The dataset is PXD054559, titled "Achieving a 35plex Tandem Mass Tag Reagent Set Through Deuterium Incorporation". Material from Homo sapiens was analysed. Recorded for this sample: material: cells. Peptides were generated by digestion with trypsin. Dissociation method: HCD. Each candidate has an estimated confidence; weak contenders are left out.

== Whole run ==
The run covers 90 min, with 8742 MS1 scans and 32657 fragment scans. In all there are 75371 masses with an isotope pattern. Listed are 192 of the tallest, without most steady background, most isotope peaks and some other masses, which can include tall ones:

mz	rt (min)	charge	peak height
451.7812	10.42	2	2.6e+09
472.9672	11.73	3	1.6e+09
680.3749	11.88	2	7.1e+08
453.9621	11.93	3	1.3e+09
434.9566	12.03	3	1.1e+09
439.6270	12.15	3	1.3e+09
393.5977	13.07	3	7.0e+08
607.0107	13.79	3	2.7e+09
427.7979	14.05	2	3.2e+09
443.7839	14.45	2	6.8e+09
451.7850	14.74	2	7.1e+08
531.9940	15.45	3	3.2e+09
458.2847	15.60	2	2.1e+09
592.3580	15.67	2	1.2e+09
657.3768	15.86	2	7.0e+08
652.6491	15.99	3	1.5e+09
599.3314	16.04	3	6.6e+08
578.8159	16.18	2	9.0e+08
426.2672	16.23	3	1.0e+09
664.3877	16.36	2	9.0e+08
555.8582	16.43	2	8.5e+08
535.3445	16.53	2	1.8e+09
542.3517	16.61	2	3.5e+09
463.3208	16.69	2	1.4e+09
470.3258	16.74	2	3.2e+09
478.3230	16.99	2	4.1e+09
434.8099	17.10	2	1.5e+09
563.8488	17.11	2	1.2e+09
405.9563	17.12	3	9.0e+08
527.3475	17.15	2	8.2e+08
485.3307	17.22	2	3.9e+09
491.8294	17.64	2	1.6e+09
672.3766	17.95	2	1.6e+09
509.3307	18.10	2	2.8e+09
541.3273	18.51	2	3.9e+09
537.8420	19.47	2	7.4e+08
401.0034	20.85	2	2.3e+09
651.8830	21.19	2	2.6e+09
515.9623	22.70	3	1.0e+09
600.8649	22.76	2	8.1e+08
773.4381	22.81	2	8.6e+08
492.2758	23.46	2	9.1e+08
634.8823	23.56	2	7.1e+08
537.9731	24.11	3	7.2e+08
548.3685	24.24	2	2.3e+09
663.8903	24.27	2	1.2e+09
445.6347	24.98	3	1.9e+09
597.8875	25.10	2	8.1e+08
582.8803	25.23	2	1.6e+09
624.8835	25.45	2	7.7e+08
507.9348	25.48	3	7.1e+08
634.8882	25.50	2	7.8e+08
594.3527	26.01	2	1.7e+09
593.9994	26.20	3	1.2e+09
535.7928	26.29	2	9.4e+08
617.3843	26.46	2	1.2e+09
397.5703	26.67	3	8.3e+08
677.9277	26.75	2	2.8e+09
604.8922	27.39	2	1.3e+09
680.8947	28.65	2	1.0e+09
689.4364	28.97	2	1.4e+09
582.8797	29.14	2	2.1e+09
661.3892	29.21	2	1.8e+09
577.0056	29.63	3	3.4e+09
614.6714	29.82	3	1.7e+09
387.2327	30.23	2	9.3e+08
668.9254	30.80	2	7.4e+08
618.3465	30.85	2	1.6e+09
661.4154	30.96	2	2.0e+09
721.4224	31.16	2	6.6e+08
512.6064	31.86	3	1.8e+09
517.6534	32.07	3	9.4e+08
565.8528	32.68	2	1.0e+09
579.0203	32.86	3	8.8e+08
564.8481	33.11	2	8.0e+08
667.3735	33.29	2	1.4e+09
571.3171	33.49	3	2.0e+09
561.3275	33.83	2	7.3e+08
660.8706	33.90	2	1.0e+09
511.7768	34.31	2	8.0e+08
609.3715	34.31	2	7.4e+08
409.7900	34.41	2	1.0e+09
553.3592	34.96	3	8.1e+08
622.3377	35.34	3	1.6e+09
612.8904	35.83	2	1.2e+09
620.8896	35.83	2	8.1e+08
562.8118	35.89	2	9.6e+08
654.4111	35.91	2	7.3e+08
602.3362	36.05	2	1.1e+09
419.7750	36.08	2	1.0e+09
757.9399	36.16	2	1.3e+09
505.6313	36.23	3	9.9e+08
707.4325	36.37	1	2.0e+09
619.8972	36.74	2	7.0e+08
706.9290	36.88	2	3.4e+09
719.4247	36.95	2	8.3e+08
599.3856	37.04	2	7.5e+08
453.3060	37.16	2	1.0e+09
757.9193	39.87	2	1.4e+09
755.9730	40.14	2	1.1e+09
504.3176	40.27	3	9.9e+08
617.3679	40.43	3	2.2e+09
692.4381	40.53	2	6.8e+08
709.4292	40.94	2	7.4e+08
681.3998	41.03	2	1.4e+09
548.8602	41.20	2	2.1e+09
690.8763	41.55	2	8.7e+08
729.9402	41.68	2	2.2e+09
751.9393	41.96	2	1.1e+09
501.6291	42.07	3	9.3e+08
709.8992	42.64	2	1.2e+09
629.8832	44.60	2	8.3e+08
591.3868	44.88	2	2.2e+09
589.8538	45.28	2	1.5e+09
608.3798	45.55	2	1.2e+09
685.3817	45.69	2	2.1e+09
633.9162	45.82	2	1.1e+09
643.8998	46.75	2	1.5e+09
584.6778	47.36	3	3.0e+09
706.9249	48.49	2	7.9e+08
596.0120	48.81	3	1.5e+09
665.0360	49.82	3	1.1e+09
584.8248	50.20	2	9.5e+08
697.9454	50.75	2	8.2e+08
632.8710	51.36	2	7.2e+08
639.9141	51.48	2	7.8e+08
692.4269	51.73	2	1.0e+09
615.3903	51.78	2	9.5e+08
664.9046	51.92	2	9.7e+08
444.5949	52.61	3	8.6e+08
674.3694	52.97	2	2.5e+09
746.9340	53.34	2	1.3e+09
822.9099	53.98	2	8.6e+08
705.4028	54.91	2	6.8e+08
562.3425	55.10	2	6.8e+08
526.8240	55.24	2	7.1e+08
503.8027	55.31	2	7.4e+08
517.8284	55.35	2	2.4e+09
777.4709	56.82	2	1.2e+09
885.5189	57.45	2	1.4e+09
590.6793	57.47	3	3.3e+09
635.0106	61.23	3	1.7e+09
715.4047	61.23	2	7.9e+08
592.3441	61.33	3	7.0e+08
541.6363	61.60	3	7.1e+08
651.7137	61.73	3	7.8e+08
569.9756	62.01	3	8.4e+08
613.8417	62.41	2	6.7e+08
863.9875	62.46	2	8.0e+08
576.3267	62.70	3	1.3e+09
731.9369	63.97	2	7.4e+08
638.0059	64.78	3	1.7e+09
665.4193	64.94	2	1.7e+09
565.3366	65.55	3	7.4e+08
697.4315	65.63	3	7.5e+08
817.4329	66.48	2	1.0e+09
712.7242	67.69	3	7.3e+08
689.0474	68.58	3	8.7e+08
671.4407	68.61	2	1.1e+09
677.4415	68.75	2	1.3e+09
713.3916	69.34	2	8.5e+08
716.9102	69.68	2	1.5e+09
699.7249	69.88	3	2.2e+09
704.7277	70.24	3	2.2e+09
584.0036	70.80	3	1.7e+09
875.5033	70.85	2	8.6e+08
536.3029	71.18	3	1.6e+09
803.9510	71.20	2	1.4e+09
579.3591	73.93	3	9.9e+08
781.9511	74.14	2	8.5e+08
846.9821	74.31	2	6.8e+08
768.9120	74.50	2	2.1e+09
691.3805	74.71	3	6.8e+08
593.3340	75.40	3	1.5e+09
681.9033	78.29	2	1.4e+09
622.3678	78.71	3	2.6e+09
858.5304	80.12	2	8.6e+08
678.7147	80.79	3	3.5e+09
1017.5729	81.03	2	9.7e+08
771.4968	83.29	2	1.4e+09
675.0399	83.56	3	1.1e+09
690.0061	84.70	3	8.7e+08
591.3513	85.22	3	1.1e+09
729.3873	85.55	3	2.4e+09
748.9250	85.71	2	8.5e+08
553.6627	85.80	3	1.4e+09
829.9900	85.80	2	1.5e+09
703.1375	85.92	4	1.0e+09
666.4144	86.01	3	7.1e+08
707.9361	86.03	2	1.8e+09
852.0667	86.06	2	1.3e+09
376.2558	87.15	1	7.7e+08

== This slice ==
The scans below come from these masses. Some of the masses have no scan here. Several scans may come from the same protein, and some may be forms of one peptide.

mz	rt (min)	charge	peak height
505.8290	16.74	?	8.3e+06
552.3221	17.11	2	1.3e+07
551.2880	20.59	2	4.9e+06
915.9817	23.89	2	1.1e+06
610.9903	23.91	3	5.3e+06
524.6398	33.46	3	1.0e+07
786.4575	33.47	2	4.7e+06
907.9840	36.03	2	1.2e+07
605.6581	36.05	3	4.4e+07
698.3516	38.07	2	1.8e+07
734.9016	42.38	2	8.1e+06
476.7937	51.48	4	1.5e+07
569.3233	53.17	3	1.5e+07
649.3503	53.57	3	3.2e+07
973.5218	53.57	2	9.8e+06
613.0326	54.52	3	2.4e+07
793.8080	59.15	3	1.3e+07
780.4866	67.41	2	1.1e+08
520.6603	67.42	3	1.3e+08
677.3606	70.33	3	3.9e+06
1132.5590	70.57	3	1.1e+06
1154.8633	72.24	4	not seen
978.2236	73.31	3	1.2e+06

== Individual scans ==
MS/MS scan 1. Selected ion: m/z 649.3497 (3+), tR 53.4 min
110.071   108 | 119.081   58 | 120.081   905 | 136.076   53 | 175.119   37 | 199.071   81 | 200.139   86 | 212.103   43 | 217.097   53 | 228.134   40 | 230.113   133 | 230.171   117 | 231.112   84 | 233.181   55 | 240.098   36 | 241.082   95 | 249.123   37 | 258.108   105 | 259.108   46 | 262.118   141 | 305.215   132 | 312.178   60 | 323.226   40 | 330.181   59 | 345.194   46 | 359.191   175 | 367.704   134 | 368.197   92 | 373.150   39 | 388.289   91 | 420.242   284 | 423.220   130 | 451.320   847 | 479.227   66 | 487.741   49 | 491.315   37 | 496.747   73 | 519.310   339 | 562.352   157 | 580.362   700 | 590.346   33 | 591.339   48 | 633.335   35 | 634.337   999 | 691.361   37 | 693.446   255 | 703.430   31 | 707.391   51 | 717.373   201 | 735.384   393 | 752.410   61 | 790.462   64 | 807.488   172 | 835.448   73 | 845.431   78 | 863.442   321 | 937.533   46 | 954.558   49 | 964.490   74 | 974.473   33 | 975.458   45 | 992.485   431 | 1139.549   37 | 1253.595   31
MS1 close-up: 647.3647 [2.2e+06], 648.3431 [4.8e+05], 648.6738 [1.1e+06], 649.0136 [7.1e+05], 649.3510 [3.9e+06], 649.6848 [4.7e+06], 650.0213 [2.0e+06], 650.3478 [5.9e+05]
Fragment ions:
y1	451.32
y2	580.36
y3	693.45
y4	807.49
y5	954.56
b1	420.24
b2	519.31
b3	634.34
b4	735.38
b5	863.44
b6	992.49
b7	1139.55
b8	1253.60
y2-H2O	562.35
y4-NH3	790.46
y5-NH3	937.53
b4-H2O	717.37
b5-H2O	845.43
b6-H2O	974.47
b6-NH3	975.46
a2	491.32
a4	707.39
a5	835.45
a6	964.49
internal NL-CO	200.14
internal TQ-H2O	212.10
internal NL	228.13
internal TQ	230.11
internal QE-H2O	240.10
internal QE	258.11
internal FN	262.12
imm F	120.08
tag ion	305.22
Candidates, best first: {"(tmtpro)-DVDTQEFNLEK(tmtpro)": "very high, 99%"}

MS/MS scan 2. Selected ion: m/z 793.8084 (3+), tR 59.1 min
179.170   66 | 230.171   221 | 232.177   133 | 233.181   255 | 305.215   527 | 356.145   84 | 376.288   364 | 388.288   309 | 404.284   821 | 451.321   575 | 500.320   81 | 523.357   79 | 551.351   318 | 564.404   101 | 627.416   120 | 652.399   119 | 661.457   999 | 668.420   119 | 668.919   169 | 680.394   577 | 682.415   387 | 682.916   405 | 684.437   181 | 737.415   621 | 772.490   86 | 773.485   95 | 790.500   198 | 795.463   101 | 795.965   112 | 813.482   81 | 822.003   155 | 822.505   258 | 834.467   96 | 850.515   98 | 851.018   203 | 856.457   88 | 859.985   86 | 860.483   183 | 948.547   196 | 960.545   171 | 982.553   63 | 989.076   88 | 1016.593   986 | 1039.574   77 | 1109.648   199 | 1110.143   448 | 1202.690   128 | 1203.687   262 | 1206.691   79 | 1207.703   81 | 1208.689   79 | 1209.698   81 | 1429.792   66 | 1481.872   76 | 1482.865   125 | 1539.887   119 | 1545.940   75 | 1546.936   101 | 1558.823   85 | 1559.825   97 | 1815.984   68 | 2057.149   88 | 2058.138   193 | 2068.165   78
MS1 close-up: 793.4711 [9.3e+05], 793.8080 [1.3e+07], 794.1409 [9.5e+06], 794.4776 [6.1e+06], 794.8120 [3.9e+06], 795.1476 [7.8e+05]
Fragment ions:
y1	451.32
y2	564.40
y3	661.46
y4	790.50
y6	1016.59
y8	1545.94
y8++	773.49
y9++	822.00
y10++	850.52
b1	404.28
b2	551.35
b3	680.39
b4	737.42
b5	834.47
b7++	682.42
b9++	795.46
b10++	859.99
y4-H2O	772.49
a1	376.29
a2	523.36
a3	652.40
internal PEE	356.15
internal PPK(tmtpro)	627.42
internal GPPK(tmtpro)	684.44
internal PPK(tmtpro)PEE	982.55
tag ion	305.22
b7++ 13C	682.92
b9++ 13C	795.97
y9++ 13C	822.51
y8 13C	1546.94
Candidates, best first: {"(tmtpro)-VFEGPPK(tmtpro)PEEPLK(tmtpro)": "very high, 99%"}

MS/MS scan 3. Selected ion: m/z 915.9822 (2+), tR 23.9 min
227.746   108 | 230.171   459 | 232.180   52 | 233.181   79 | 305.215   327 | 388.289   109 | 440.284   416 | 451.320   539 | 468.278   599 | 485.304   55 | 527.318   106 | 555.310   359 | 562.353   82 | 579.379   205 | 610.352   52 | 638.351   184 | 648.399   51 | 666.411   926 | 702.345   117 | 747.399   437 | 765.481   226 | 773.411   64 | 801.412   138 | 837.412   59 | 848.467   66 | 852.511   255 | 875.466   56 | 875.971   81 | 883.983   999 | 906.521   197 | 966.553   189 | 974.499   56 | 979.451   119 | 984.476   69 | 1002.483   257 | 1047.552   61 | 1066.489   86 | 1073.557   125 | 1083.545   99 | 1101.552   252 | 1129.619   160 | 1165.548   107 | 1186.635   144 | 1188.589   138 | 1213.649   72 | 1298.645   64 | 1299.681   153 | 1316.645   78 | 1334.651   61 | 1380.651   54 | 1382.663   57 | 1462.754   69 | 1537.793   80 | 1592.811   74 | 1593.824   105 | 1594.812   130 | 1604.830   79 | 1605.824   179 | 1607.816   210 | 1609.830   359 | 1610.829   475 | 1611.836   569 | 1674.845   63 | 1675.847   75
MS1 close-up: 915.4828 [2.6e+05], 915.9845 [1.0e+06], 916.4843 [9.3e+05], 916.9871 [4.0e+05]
Fragment ions:
y1	451.32
y2	579.38
y3	666.41
y4	765.48
y5	852.51
y6	966.55
y7	1129.62
b1	468.28
b2	555.31
b3	702.35
b5	979.45
b6	1066.49
b7	1165.55
b9	1380.65
y2-NH3	562.35
y3-H2O	648.40
y9-CH4SO	1299.68
b3-CH4SO	638.35
b4-CH4SO	801.41
b6-CH4SO	1002.48
b7-CH4SO	1101.55
b8-CH4SO	1188.59
b9-CH4SO	1316.65
a1	440.28
a2	527.32
precursor-CH4SO++	883.98
tag ion	305.22
Candidates, best first: {"(tmtpro)-YSM(ox)YNSVSQK(tmtpro)": "very high, 99%"}

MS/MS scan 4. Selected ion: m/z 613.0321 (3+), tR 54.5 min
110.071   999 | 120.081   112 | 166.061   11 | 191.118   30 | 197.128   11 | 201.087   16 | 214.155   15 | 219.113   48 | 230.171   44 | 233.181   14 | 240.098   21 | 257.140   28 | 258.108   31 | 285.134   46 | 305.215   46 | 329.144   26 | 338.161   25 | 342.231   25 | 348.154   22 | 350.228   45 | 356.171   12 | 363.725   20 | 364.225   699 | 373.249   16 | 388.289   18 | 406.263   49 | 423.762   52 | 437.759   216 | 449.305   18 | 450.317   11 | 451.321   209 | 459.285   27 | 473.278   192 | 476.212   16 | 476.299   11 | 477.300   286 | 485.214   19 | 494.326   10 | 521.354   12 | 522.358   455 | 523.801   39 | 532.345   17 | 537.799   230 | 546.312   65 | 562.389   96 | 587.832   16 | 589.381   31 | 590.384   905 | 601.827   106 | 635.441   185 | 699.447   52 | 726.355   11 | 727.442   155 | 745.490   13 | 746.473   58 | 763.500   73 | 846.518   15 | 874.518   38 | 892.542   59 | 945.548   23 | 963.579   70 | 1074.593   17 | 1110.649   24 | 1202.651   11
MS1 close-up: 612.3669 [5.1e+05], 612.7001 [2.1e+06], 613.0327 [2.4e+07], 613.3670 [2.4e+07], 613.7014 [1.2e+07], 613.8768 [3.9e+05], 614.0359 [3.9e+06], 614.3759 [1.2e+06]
Fragment ions: nothing assigned
Candidates, best first: unassigned

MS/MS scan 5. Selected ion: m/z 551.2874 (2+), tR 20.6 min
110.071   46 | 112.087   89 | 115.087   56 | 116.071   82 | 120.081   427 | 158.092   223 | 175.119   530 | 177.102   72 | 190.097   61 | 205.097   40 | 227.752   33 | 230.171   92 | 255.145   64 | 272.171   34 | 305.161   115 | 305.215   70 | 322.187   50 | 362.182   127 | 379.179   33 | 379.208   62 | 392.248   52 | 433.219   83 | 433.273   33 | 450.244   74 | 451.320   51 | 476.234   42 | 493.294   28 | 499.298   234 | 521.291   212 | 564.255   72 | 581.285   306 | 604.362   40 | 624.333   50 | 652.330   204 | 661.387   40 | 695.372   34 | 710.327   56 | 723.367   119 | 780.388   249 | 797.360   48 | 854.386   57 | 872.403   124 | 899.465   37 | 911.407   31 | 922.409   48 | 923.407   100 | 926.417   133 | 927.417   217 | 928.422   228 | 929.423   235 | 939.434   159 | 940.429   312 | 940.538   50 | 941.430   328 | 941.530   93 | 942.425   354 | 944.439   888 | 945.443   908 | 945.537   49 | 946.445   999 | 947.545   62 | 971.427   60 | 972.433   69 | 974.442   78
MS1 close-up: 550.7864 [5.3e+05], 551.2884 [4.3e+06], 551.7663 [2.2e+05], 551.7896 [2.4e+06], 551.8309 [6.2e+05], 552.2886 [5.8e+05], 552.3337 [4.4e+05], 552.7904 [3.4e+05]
Fragment ions:
y1	175.12
y2	322.19
y3	379.21
y4	450.24
y5	581.29
y6	710.33
b1	392.25
b2	521.29
b3	652.33
b4	723.37
b5	780.39
y1-NH3	158.09
y2-NH3	305.16
y3-NH3	362.18
y4-NH3	433.22
y5-NH3	564.26
a2	493.29
a3	624.33
a4	695.37
imm R-NH3	112.09
imm F	120.08
tag ion	305.22
Candidates, best first: {"(tmtpro)-SEMAGFR": "very high, 99%"}

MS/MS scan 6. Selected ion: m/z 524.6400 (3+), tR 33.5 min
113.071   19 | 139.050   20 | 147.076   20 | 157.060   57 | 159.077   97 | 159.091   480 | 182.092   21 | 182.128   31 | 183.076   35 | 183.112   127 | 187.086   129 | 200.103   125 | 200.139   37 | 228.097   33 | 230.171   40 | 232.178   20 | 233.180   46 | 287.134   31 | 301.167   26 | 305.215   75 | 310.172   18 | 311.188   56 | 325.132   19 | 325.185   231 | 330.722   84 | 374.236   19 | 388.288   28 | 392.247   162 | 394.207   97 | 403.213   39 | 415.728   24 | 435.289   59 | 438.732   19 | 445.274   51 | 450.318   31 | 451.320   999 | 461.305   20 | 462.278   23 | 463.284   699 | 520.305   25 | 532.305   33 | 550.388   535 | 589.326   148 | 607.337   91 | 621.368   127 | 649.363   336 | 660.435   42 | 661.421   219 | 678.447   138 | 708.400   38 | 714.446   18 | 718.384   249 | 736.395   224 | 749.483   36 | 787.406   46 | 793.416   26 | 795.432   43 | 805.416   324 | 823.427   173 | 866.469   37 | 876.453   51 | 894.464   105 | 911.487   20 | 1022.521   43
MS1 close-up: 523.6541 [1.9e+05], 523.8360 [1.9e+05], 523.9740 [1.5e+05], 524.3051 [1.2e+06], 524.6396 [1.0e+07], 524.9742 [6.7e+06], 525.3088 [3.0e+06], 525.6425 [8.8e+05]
Fragment ions:
y1	451.32
y2	550.39
y3	678.45
y4	749.48
y6++	462.28
b1	392.25
b2	463.28
b3	649.36
b4	736.40
b5	823.43
b6	894.46
b7	1022.52
y3-H2O	660.44
y3-NH3	661.42
b2-H2O	445.27
b4-H2O	718.38
b5-H2O	805.42
b6-H2O	876.45
a2	435.29
a3	621.37
a4	708.40
a5	795.43
a6	866.47
internal SA	159.08
internal AQ	200.10
internal SAQ	287.13
imm W	159.09
tag ion	305.22
Candidates, best first: {"(tmtpro)-SAWSSAQVK(tmtpro)": "very high, 99%"}

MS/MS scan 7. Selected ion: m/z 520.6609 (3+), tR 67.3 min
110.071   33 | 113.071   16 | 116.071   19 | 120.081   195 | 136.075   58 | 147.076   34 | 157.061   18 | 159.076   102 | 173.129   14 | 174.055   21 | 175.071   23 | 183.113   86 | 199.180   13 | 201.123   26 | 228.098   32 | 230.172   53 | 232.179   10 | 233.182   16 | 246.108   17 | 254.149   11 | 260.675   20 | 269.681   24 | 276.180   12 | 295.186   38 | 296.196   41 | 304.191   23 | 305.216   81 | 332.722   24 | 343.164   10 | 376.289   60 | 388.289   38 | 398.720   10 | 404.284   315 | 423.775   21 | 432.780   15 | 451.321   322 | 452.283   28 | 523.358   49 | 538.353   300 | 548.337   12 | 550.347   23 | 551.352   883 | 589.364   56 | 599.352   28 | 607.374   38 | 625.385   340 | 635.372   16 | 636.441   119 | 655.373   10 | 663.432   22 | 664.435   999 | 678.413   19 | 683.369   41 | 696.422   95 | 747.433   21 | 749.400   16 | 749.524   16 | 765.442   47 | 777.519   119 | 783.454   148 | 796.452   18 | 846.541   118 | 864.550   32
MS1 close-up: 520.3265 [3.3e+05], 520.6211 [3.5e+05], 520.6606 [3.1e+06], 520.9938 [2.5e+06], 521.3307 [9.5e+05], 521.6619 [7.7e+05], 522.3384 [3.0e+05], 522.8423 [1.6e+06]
Fragment ions:
y1	451.32
y2	538.35
y2++	269.68
y3	625.39
y4	696.42
y5	783.45
b1	404.28
b2	551.35
b3	664.44
b4	777.52
b5	864.55
y2-H2O++	260.68
y3-H2O	607.37
y3-H2O++	304.19
y4-H2O	678.41
y5-H2O	765.44
b5-H2O	846.54
a1	376.29
a2	523.36
a3	636.44
a4	749.52
internal SS-CO	147.08
internal SS-H2O	157.06
internal SA	159.08
internal IS-CO	173.13
internal SS	175.07
internal IS-H2O	183.11
internal IS	201.12
internal SAS-H2O	228.10
internal SAS	246.11
imm F	120.08
tag ion	305.22
Candidates, best first: {"(tmtpro)-VFLISASSK(tmtpro)": "very high, 99%"}

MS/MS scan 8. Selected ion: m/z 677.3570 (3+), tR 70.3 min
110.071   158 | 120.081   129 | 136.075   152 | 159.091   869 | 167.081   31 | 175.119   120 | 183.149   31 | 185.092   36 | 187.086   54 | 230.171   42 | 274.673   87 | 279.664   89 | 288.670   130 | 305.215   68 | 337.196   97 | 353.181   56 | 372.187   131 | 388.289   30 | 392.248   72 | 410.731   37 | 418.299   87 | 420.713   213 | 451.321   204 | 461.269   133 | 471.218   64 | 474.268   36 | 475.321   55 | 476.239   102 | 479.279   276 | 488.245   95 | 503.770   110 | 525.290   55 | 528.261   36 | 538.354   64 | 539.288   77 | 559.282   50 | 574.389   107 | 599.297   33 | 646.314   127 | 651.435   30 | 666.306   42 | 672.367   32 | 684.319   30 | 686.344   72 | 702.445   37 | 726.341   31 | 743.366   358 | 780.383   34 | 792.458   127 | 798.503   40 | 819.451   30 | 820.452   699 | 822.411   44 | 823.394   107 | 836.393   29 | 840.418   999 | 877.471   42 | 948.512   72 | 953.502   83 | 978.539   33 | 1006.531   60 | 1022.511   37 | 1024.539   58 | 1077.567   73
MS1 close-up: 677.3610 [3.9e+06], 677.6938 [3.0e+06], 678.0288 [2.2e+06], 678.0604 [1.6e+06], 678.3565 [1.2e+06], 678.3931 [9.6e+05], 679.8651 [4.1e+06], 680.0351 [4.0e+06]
Fragment ions:
y1	175.12
y4	488.25
y5	559.28
y6	646.31
y7	743.37
y7++	372.19
y8	840.42
y8++	420.71
y9	953.50
y10	1024.54
b1	392.25
b2	479.28
b5	820.45
b6	1006.53
b7	1077.57
y4-NH3	471.22
y7-NH3	726.34
y8-H2O	822.41
y8-NH3	823.39
y10-H2O++	503.77
b2-H2O	461.27
a5	792.46
a6	978.54
internal SP-H2O	167.08
internal SP	185.09
internal PPSA	353.18
internal PPFW	528.26
internal PPFWA	599.30
imm F	120.08
imm W	159.09
tag ion	305.22
Candidates, best first: {"(tmtpro)-SSPPFWALPPSAPSER": "high, 90%"}

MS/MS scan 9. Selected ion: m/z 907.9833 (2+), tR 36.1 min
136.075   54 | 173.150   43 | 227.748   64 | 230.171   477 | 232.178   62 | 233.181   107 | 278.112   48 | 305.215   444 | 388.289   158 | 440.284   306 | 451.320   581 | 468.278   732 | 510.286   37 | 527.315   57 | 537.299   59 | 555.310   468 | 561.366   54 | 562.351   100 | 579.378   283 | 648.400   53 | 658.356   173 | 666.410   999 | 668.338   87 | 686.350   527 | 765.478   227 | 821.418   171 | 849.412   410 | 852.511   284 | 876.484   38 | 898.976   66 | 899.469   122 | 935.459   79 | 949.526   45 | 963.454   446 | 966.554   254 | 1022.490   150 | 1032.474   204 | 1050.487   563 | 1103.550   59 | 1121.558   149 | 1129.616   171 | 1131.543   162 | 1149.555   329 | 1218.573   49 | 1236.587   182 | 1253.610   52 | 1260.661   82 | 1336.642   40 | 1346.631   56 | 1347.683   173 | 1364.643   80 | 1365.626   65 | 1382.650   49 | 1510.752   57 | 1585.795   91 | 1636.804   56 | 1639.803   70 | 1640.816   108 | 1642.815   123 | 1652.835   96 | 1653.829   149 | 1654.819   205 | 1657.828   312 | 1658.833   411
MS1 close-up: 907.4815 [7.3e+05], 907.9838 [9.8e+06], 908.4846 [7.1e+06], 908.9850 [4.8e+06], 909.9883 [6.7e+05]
Against scan 3, this peptide measures about 16.00 Da lighter. Recurring here: that scan's b2, y1, y2, y3, y4, y5, y6 and y7. Moved by the same mass: that scan's b3 to 686.35, b5 to 963.45, b6 to 1050.49, b7 to 1149.56, b9 to 1364.64.
Fragment ions:
y1	451.32
y2	579.38
y3	666.41
y4	765.48
y5	852.51
y6	966.55
y7	1129.62
y8	1260.66
y9	1347.68
b1	468.28
b2	555.31
b3	686.35
b4	849.41
b5	963.45
b6	1050.49
b7	1149.56
b8	1236.59
b9	1364.64
y2-H2O	561.37
y2-NH3	562.35
y3-H2O	648.40
y6-NH3	949.53
b2-H2O	537.30
b3-H2O	668.34
b6-H2O	1032.47
b7-H2O	1131.54
b8-H2O	1218.57
b9-H2O	1346.63
a1	440.28
a2	527.32
a3	658.36
a4	821.42
a5	935.46
a6	1022.49
a7	1121.56
precursor-H2O++	898.98
precursor-NH3++	899.47
internal YN	278.11
imm Y	136.08
tag ion	305.22
Candidates, best first: {"(tmtpro)-YSMYNSVSQK(tmtpro)": "very high, 99%"}

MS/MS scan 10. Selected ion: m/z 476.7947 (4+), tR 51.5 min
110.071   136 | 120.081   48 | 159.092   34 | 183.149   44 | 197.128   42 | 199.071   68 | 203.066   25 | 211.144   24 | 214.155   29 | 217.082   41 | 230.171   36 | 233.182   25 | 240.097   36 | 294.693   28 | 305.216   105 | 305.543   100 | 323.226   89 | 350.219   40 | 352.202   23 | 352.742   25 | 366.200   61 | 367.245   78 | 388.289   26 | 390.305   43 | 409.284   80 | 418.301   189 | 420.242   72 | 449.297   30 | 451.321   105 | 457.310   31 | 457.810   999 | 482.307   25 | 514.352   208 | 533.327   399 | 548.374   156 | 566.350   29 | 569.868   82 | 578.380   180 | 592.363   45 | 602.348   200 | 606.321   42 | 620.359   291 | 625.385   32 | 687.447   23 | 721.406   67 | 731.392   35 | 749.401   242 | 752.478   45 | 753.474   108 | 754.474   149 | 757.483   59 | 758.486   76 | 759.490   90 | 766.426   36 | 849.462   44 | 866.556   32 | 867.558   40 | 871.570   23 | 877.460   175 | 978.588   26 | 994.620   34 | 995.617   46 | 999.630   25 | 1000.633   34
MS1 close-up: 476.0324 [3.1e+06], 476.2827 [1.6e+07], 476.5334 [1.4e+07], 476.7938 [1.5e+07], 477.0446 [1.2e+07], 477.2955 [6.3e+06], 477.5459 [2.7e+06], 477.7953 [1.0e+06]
Fragment ions:
y1	451.32
y2	548.37
y3++	352.74
y4++	409.28
y5++	457.81
y5+++	305.54
y6++	514.35
y7++	578.38
b1	418.30
b2	533.33
b3	620.36
b4	749.40
b5	877.46
y3-NH3	687.45
y5-NH3++	449.30
y7-NH3++	569.87
b3-H2O	602.35
b4-H2O	731.39
a1	390.31
a3	592.36
a4	721.41
a5	849.46
internal LP-CO	183.15
internal SE-H2O	199.07
internal DS	203.07
internal LP	211.14
internal SE	217.08
internal PLR	367.25
tag ion	305.22
Candidates, best first: {"(tmtpro)-LDSEQLPLRPK(tmtpro)": "high, 90%"}

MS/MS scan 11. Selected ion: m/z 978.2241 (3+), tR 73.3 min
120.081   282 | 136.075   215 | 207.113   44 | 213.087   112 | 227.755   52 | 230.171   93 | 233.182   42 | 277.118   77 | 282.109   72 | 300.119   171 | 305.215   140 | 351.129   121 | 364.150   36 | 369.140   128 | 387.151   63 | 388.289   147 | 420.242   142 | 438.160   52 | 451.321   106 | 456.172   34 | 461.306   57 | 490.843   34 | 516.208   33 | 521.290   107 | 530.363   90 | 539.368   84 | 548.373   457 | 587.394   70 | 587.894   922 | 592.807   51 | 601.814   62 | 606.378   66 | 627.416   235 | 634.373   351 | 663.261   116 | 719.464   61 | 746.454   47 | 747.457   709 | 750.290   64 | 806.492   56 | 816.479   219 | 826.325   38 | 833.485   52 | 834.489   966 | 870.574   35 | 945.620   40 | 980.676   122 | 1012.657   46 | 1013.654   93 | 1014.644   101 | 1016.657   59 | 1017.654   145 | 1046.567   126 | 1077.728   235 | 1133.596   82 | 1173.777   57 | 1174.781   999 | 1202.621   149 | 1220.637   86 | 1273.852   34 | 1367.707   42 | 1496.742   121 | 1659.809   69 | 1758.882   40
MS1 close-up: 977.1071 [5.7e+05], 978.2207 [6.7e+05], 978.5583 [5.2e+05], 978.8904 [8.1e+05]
Fragment ions:
y1	451.32
y2	548.37
y3	980.68
y3++	490.84
y4	1077.73
y4++	539.37
y5	1174.78
y5++	587.89
y6	1273.85
b1	420.24
b2	521.29
b3	634.37
b4	747.46
b5	834.49
b7	1046.57
b8	1133.60
b9	1220.64
b10	1367.71
b11	1496.74
b12	1659.81
b13	1758.88
y2-H2O	530.36
b5-H2O	816.48
b9-H2O	1202.62
a3	606.38
a4	719.46
a5	806.49
internal PD	213.09
internal FE	277.12
internal SPD-H2O	282.11
internal SPD	300.12
internal SFE	364.15
internal SPDS	387.15
internal PPK(tmtpro)	627.42
internal PDSSFE	663.26
imm F	120.08
imm Y	136.08
tag ion	305.22
Candidates, best first: {"(tmtpro)-DTLLSPDSSFEYVPPK(tmtpro)PK(tmtpro)": "very high, 99%"}

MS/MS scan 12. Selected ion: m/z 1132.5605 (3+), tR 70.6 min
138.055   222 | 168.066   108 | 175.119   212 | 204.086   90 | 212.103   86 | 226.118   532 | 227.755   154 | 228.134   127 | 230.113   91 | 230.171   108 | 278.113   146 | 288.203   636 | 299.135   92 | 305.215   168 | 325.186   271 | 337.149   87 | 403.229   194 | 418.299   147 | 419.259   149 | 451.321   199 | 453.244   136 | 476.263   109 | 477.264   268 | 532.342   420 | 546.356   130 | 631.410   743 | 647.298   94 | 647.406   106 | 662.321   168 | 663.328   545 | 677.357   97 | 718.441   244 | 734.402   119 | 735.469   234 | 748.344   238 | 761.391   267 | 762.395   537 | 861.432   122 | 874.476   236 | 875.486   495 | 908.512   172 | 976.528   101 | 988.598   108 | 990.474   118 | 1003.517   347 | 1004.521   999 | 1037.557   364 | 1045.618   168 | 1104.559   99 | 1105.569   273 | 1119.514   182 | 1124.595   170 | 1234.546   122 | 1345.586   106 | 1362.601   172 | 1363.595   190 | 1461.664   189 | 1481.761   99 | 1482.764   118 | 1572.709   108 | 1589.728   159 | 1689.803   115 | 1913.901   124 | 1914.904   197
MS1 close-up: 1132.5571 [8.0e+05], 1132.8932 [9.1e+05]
Fragment ions: nothing assigned
Candidates, best first: no peptide assigned

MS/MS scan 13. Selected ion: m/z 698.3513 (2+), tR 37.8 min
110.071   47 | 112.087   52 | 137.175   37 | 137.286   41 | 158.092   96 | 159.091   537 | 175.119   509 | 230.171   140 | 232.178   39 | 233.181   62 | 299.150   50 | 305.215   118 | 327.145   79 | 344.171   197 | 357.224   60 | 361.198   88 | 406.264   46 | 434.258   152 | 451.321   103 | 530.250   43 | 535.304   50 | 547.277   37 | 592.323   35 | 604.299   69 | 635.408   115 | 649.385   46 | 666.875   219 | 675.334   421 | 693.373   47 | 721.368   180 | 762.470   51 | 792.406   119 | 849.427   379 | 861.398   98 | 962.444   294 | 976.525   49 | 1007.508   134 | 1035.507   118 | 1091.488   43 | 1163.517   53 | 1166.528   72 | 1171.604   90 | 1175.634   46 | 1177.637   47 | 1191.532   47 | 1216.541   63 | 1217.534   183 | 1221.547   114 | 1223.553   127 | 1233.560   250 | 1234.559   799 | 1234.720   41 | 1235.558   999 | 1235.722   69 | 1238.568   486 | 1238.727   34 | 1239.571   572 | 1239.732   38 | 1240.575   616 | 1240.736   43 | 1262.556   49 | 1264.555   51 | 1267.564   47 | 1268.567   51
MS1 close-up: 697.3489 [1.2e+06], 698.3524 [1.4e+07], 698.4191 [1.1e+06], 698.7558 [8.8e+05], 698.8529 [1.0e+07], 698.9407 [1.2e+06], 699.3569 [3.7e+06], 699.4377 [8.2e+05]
Fragment ions:
y1	175.12
y2	361.20
y3	547.28
y4	604.30
y5	675.33
y7	861.40
y8	962.44
b1	434.26
b2	535.30
b3	592.32
b4	721.37
b5	792.41
b6	849.43
b7	1035.51
y1-NH3	158.09
y2-NH3	344.17
y3-NH3	530.25
a1	406.26
a4	693.37
a7	1007.51
imm R-NH3	112.09
imm W	159.09
tag ion	305.22
Candidates, best first: {"(tmtpro)-ETGEAGWWR": "very high, 99%"}

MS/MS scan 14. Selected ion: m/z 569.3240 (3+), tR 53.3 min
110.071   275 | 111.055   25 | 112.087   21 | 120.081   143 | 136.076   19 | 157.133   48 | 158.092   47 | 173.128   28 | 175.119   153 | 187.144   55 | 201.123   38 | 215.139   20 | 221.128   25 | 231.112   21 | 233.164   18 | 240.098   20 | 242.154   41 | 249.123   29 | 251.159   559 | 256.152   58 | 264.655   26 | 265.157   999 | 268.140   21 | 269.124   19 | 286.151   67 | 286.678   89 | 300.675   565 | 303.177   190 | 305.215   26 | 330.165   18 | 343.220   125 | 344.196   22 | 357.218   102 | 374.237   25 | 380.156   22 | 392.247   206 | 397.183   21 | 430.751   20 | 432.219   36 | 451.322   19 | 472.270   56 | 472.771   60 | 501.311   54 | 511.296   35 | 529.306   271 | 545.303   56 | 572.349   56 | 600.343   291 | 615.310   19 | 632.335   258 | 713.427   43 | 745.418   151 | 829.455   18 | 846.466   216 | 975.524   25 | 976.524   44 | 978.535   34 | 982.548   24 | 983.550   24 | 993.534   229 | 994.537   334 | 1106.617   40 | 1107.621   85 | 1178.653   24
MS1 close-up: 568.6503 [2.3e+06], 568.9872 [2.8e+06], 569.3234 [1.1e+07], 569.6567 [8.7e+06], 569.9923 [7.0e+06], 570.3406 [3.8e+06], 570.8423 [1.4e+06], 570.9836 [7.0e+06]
Fragment ions:
y1	175.12
y2	303.18
y3	432.22
y4	545.30
y5	632.34
y6	745.42
y7	846.47
y8	993.53
y9	1106.62
b1	392.25
b2	529.31
b2++	265.16
b3	600.34
b3++	300.68
b4	713.43
b4++	357.22
b5++	430.75
y1-NH3	158.09
y2-NH3	286.15
y5-NH3	615.31
y8-H2O	975.52
b2-H2O	511.30
b2-H2O++	256.15
b6-H2O++	472.27
a2	501.31
a3	572.35
internal IS-CO	173.13
internal TI-CO	187.14
internal IS	201.12
internal TI	215.14
internal FT-CO	221.13
internal FT-H2O	231.11
internal FT	249.12
internal SLE	330.17
imm H	110.07
imm R-NH3	112.09
imm F	120.08
tag ion	305.22
b6-H2O++ 13C	472.77
Candidates, best first: {"(tmtpro)-SHAIFTISLEQR": "low, 60%", "(tmtpro)-SHAIFTISIEQR": "low, 40%"}
Mass alone cannot separate the I and L versions.

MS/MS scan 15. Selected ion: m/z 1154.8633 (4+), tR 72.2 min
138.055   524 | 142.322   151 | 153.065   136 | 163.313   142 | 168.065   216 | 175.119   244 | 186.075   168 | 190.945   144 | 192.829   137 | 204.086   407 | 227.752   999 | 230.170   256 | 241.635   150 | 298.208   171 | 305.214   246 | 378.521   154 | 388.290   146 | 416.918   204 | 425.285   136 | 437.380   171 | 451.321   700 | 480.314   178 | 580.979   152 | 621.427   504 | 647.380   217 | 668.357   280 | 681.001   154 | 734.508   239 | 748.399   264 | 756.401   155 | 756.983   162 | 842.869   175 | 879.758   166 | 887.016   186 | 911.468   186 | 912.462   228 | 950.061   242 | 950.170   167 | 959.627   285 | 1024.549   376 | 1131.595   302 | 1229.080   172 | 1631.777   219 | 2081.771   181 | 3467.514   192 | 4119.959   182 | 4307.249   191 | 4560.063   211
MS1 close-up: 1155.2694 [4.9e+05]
Fragment ions: nothing assigned
Candidates, best first: no reliable match

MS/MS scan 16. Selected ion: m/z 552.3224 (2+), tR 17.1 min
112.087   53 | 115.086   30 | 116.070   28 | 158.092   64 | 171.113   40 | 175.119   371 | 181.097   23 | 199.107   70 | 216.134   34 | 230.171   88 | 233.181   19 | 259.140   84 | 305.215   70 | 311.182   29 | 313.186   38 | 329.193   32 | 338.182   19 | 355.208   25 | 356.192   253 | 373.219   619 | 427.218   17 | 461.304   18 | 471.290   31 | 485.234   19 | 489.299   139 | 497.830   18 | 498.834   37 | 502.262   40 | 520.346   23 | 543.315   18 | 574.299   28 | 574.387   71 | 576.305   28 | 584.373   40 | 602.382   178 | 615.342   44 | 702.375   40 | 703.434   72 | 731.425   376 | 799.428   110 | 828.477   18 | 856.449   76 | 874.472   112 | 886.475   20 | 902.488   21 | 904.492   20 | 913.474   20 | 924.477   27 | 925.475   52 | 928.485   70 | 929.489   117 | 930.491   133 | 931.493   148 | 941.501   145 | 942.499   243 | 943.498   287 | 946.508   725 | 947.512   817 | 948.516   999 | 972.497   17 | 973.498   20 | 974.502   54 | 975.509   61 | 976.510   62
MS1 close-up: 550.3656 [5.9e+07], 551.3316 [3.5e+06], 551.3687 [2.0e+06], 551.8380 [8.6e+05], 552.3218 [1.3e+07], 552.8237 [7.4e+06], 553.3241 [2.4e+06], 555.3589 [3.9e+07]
Fragment ions:
y1	175.12
y3	373.22
y4	502.26
y5	615.34
y6	702.38
b2	489.30
b3	602.38
b4	731.43
b5	828.48
y1-NH3	158.09
y2-NH3	259.14
y3-H2O	355.21
y3-NH3	356.19
y4-NH3	485.23
b2-H2O	471.29
b3-H2O	584.37
a2	461.30
a3	574.39
a4	703.43
precursor-H2O++	543.32
internal SLEP	427.22
imm R-NH3	112.09
tag ion	305.22
Candidates, best first: {"(tmtpro)-PSLEPTR": "very high, 99%"}

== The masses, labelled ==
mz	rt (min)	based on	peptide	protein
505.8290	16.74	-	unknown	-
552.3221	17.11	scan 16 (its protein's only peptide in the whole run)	(tmtpro)-PSLEPTR	PDK3 (rests on one peptide)
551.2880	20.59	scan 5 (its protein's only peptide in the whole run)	(tmtpro)-SEMAGFR	AARS2 (rests on one peptide)
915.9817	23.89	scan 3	(tmtpro)-YSM(ox)YNSVSQK(tmtpro)	CMTR1
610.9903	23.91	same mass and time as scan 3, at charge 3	(tmtpro)-YSM(ox)YNSVSQK(tmtpro)	CMTR1
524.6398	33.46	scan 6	(tmtpro)-SAWSSAQVK(tmtpro)	NCEH1
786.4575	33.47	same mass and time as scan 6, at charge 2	(tmtpro)-SAWSSAQVK(tmtpro)	NCEH1
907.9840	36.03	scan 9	(tmtpro)-YSMYNSVSQK(tmtpro)	CMTR1
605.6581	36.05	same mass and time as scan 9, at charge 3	(tmtpro)-YSMYNSVSQK(tmtpro)	CMTR1
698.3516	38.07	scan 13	(tmtpro)-ETGEAGWWR	CD2AP
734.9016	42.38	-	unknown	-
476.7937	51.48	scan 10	(tmtpro)-LDSEQLPLRPK(tmtpro)	CD2AP
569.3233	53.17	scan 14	(tmtpro)-SHAIFTISLEQR (I or L uncertain)	KIF4A (or a close relative)
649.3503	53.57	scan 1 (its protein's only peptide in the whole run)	(tmtpro)-DVDTQEFNLEK(tmtpro)	FSAF1 (rests on one peptide)
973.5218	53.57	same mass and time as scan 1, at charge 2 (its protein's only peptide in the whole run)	(tmtpro)-DVDTQEFNLEK(tmtpro)	FSAF1 (rests on one peptide)
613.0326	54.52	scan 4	unknown	-
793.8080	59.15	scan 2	(tmtpro)-VFEGPPK(tmtpro)PEEPLK(tmtpro)	NCEH1
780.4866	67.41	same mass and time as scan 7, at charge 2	(tmtpro)-VFLISASSK(tmtpro)	RANBP3
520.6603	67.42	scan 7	(tmtpro)-VFLISASSK(tmtpro)	RANBP3
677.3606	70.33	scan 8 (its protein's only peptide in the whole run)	(tmtpro)-SSPPFWALPPSAPSER	KIAA1671 (rests on one peptide)
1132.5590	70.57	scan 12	unknown	-
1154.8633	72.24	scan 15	unknown	-
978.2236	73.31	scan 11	(tmtpro)-DTLLSPDSSFEYVPPK(tmtpro)PK(tmtpro)	KIF4A

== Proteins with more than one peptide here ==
- Scans 2 and 6: 2 peptides of Neutral cholesterol ester hydrolase 1 (NCEH1, Q6PIU2). These scans cover residues 73-81 and 94-106 of its 408 residues.
- Scans 10 and 13: 2 peptides of CD2-associated protein (CD2AP, Q9Y5K6). These scans cover residues 302-310 and 447-457 of its 639 residues.
- Scans 11 and 14: 2 peptides of Chromosome-associated kinesin KIF4A (KIF4A, O95239). These scans cover residues 212-223 and 1009-1026 of its 1232 residues. 1 of the peptides could also come from a close relative.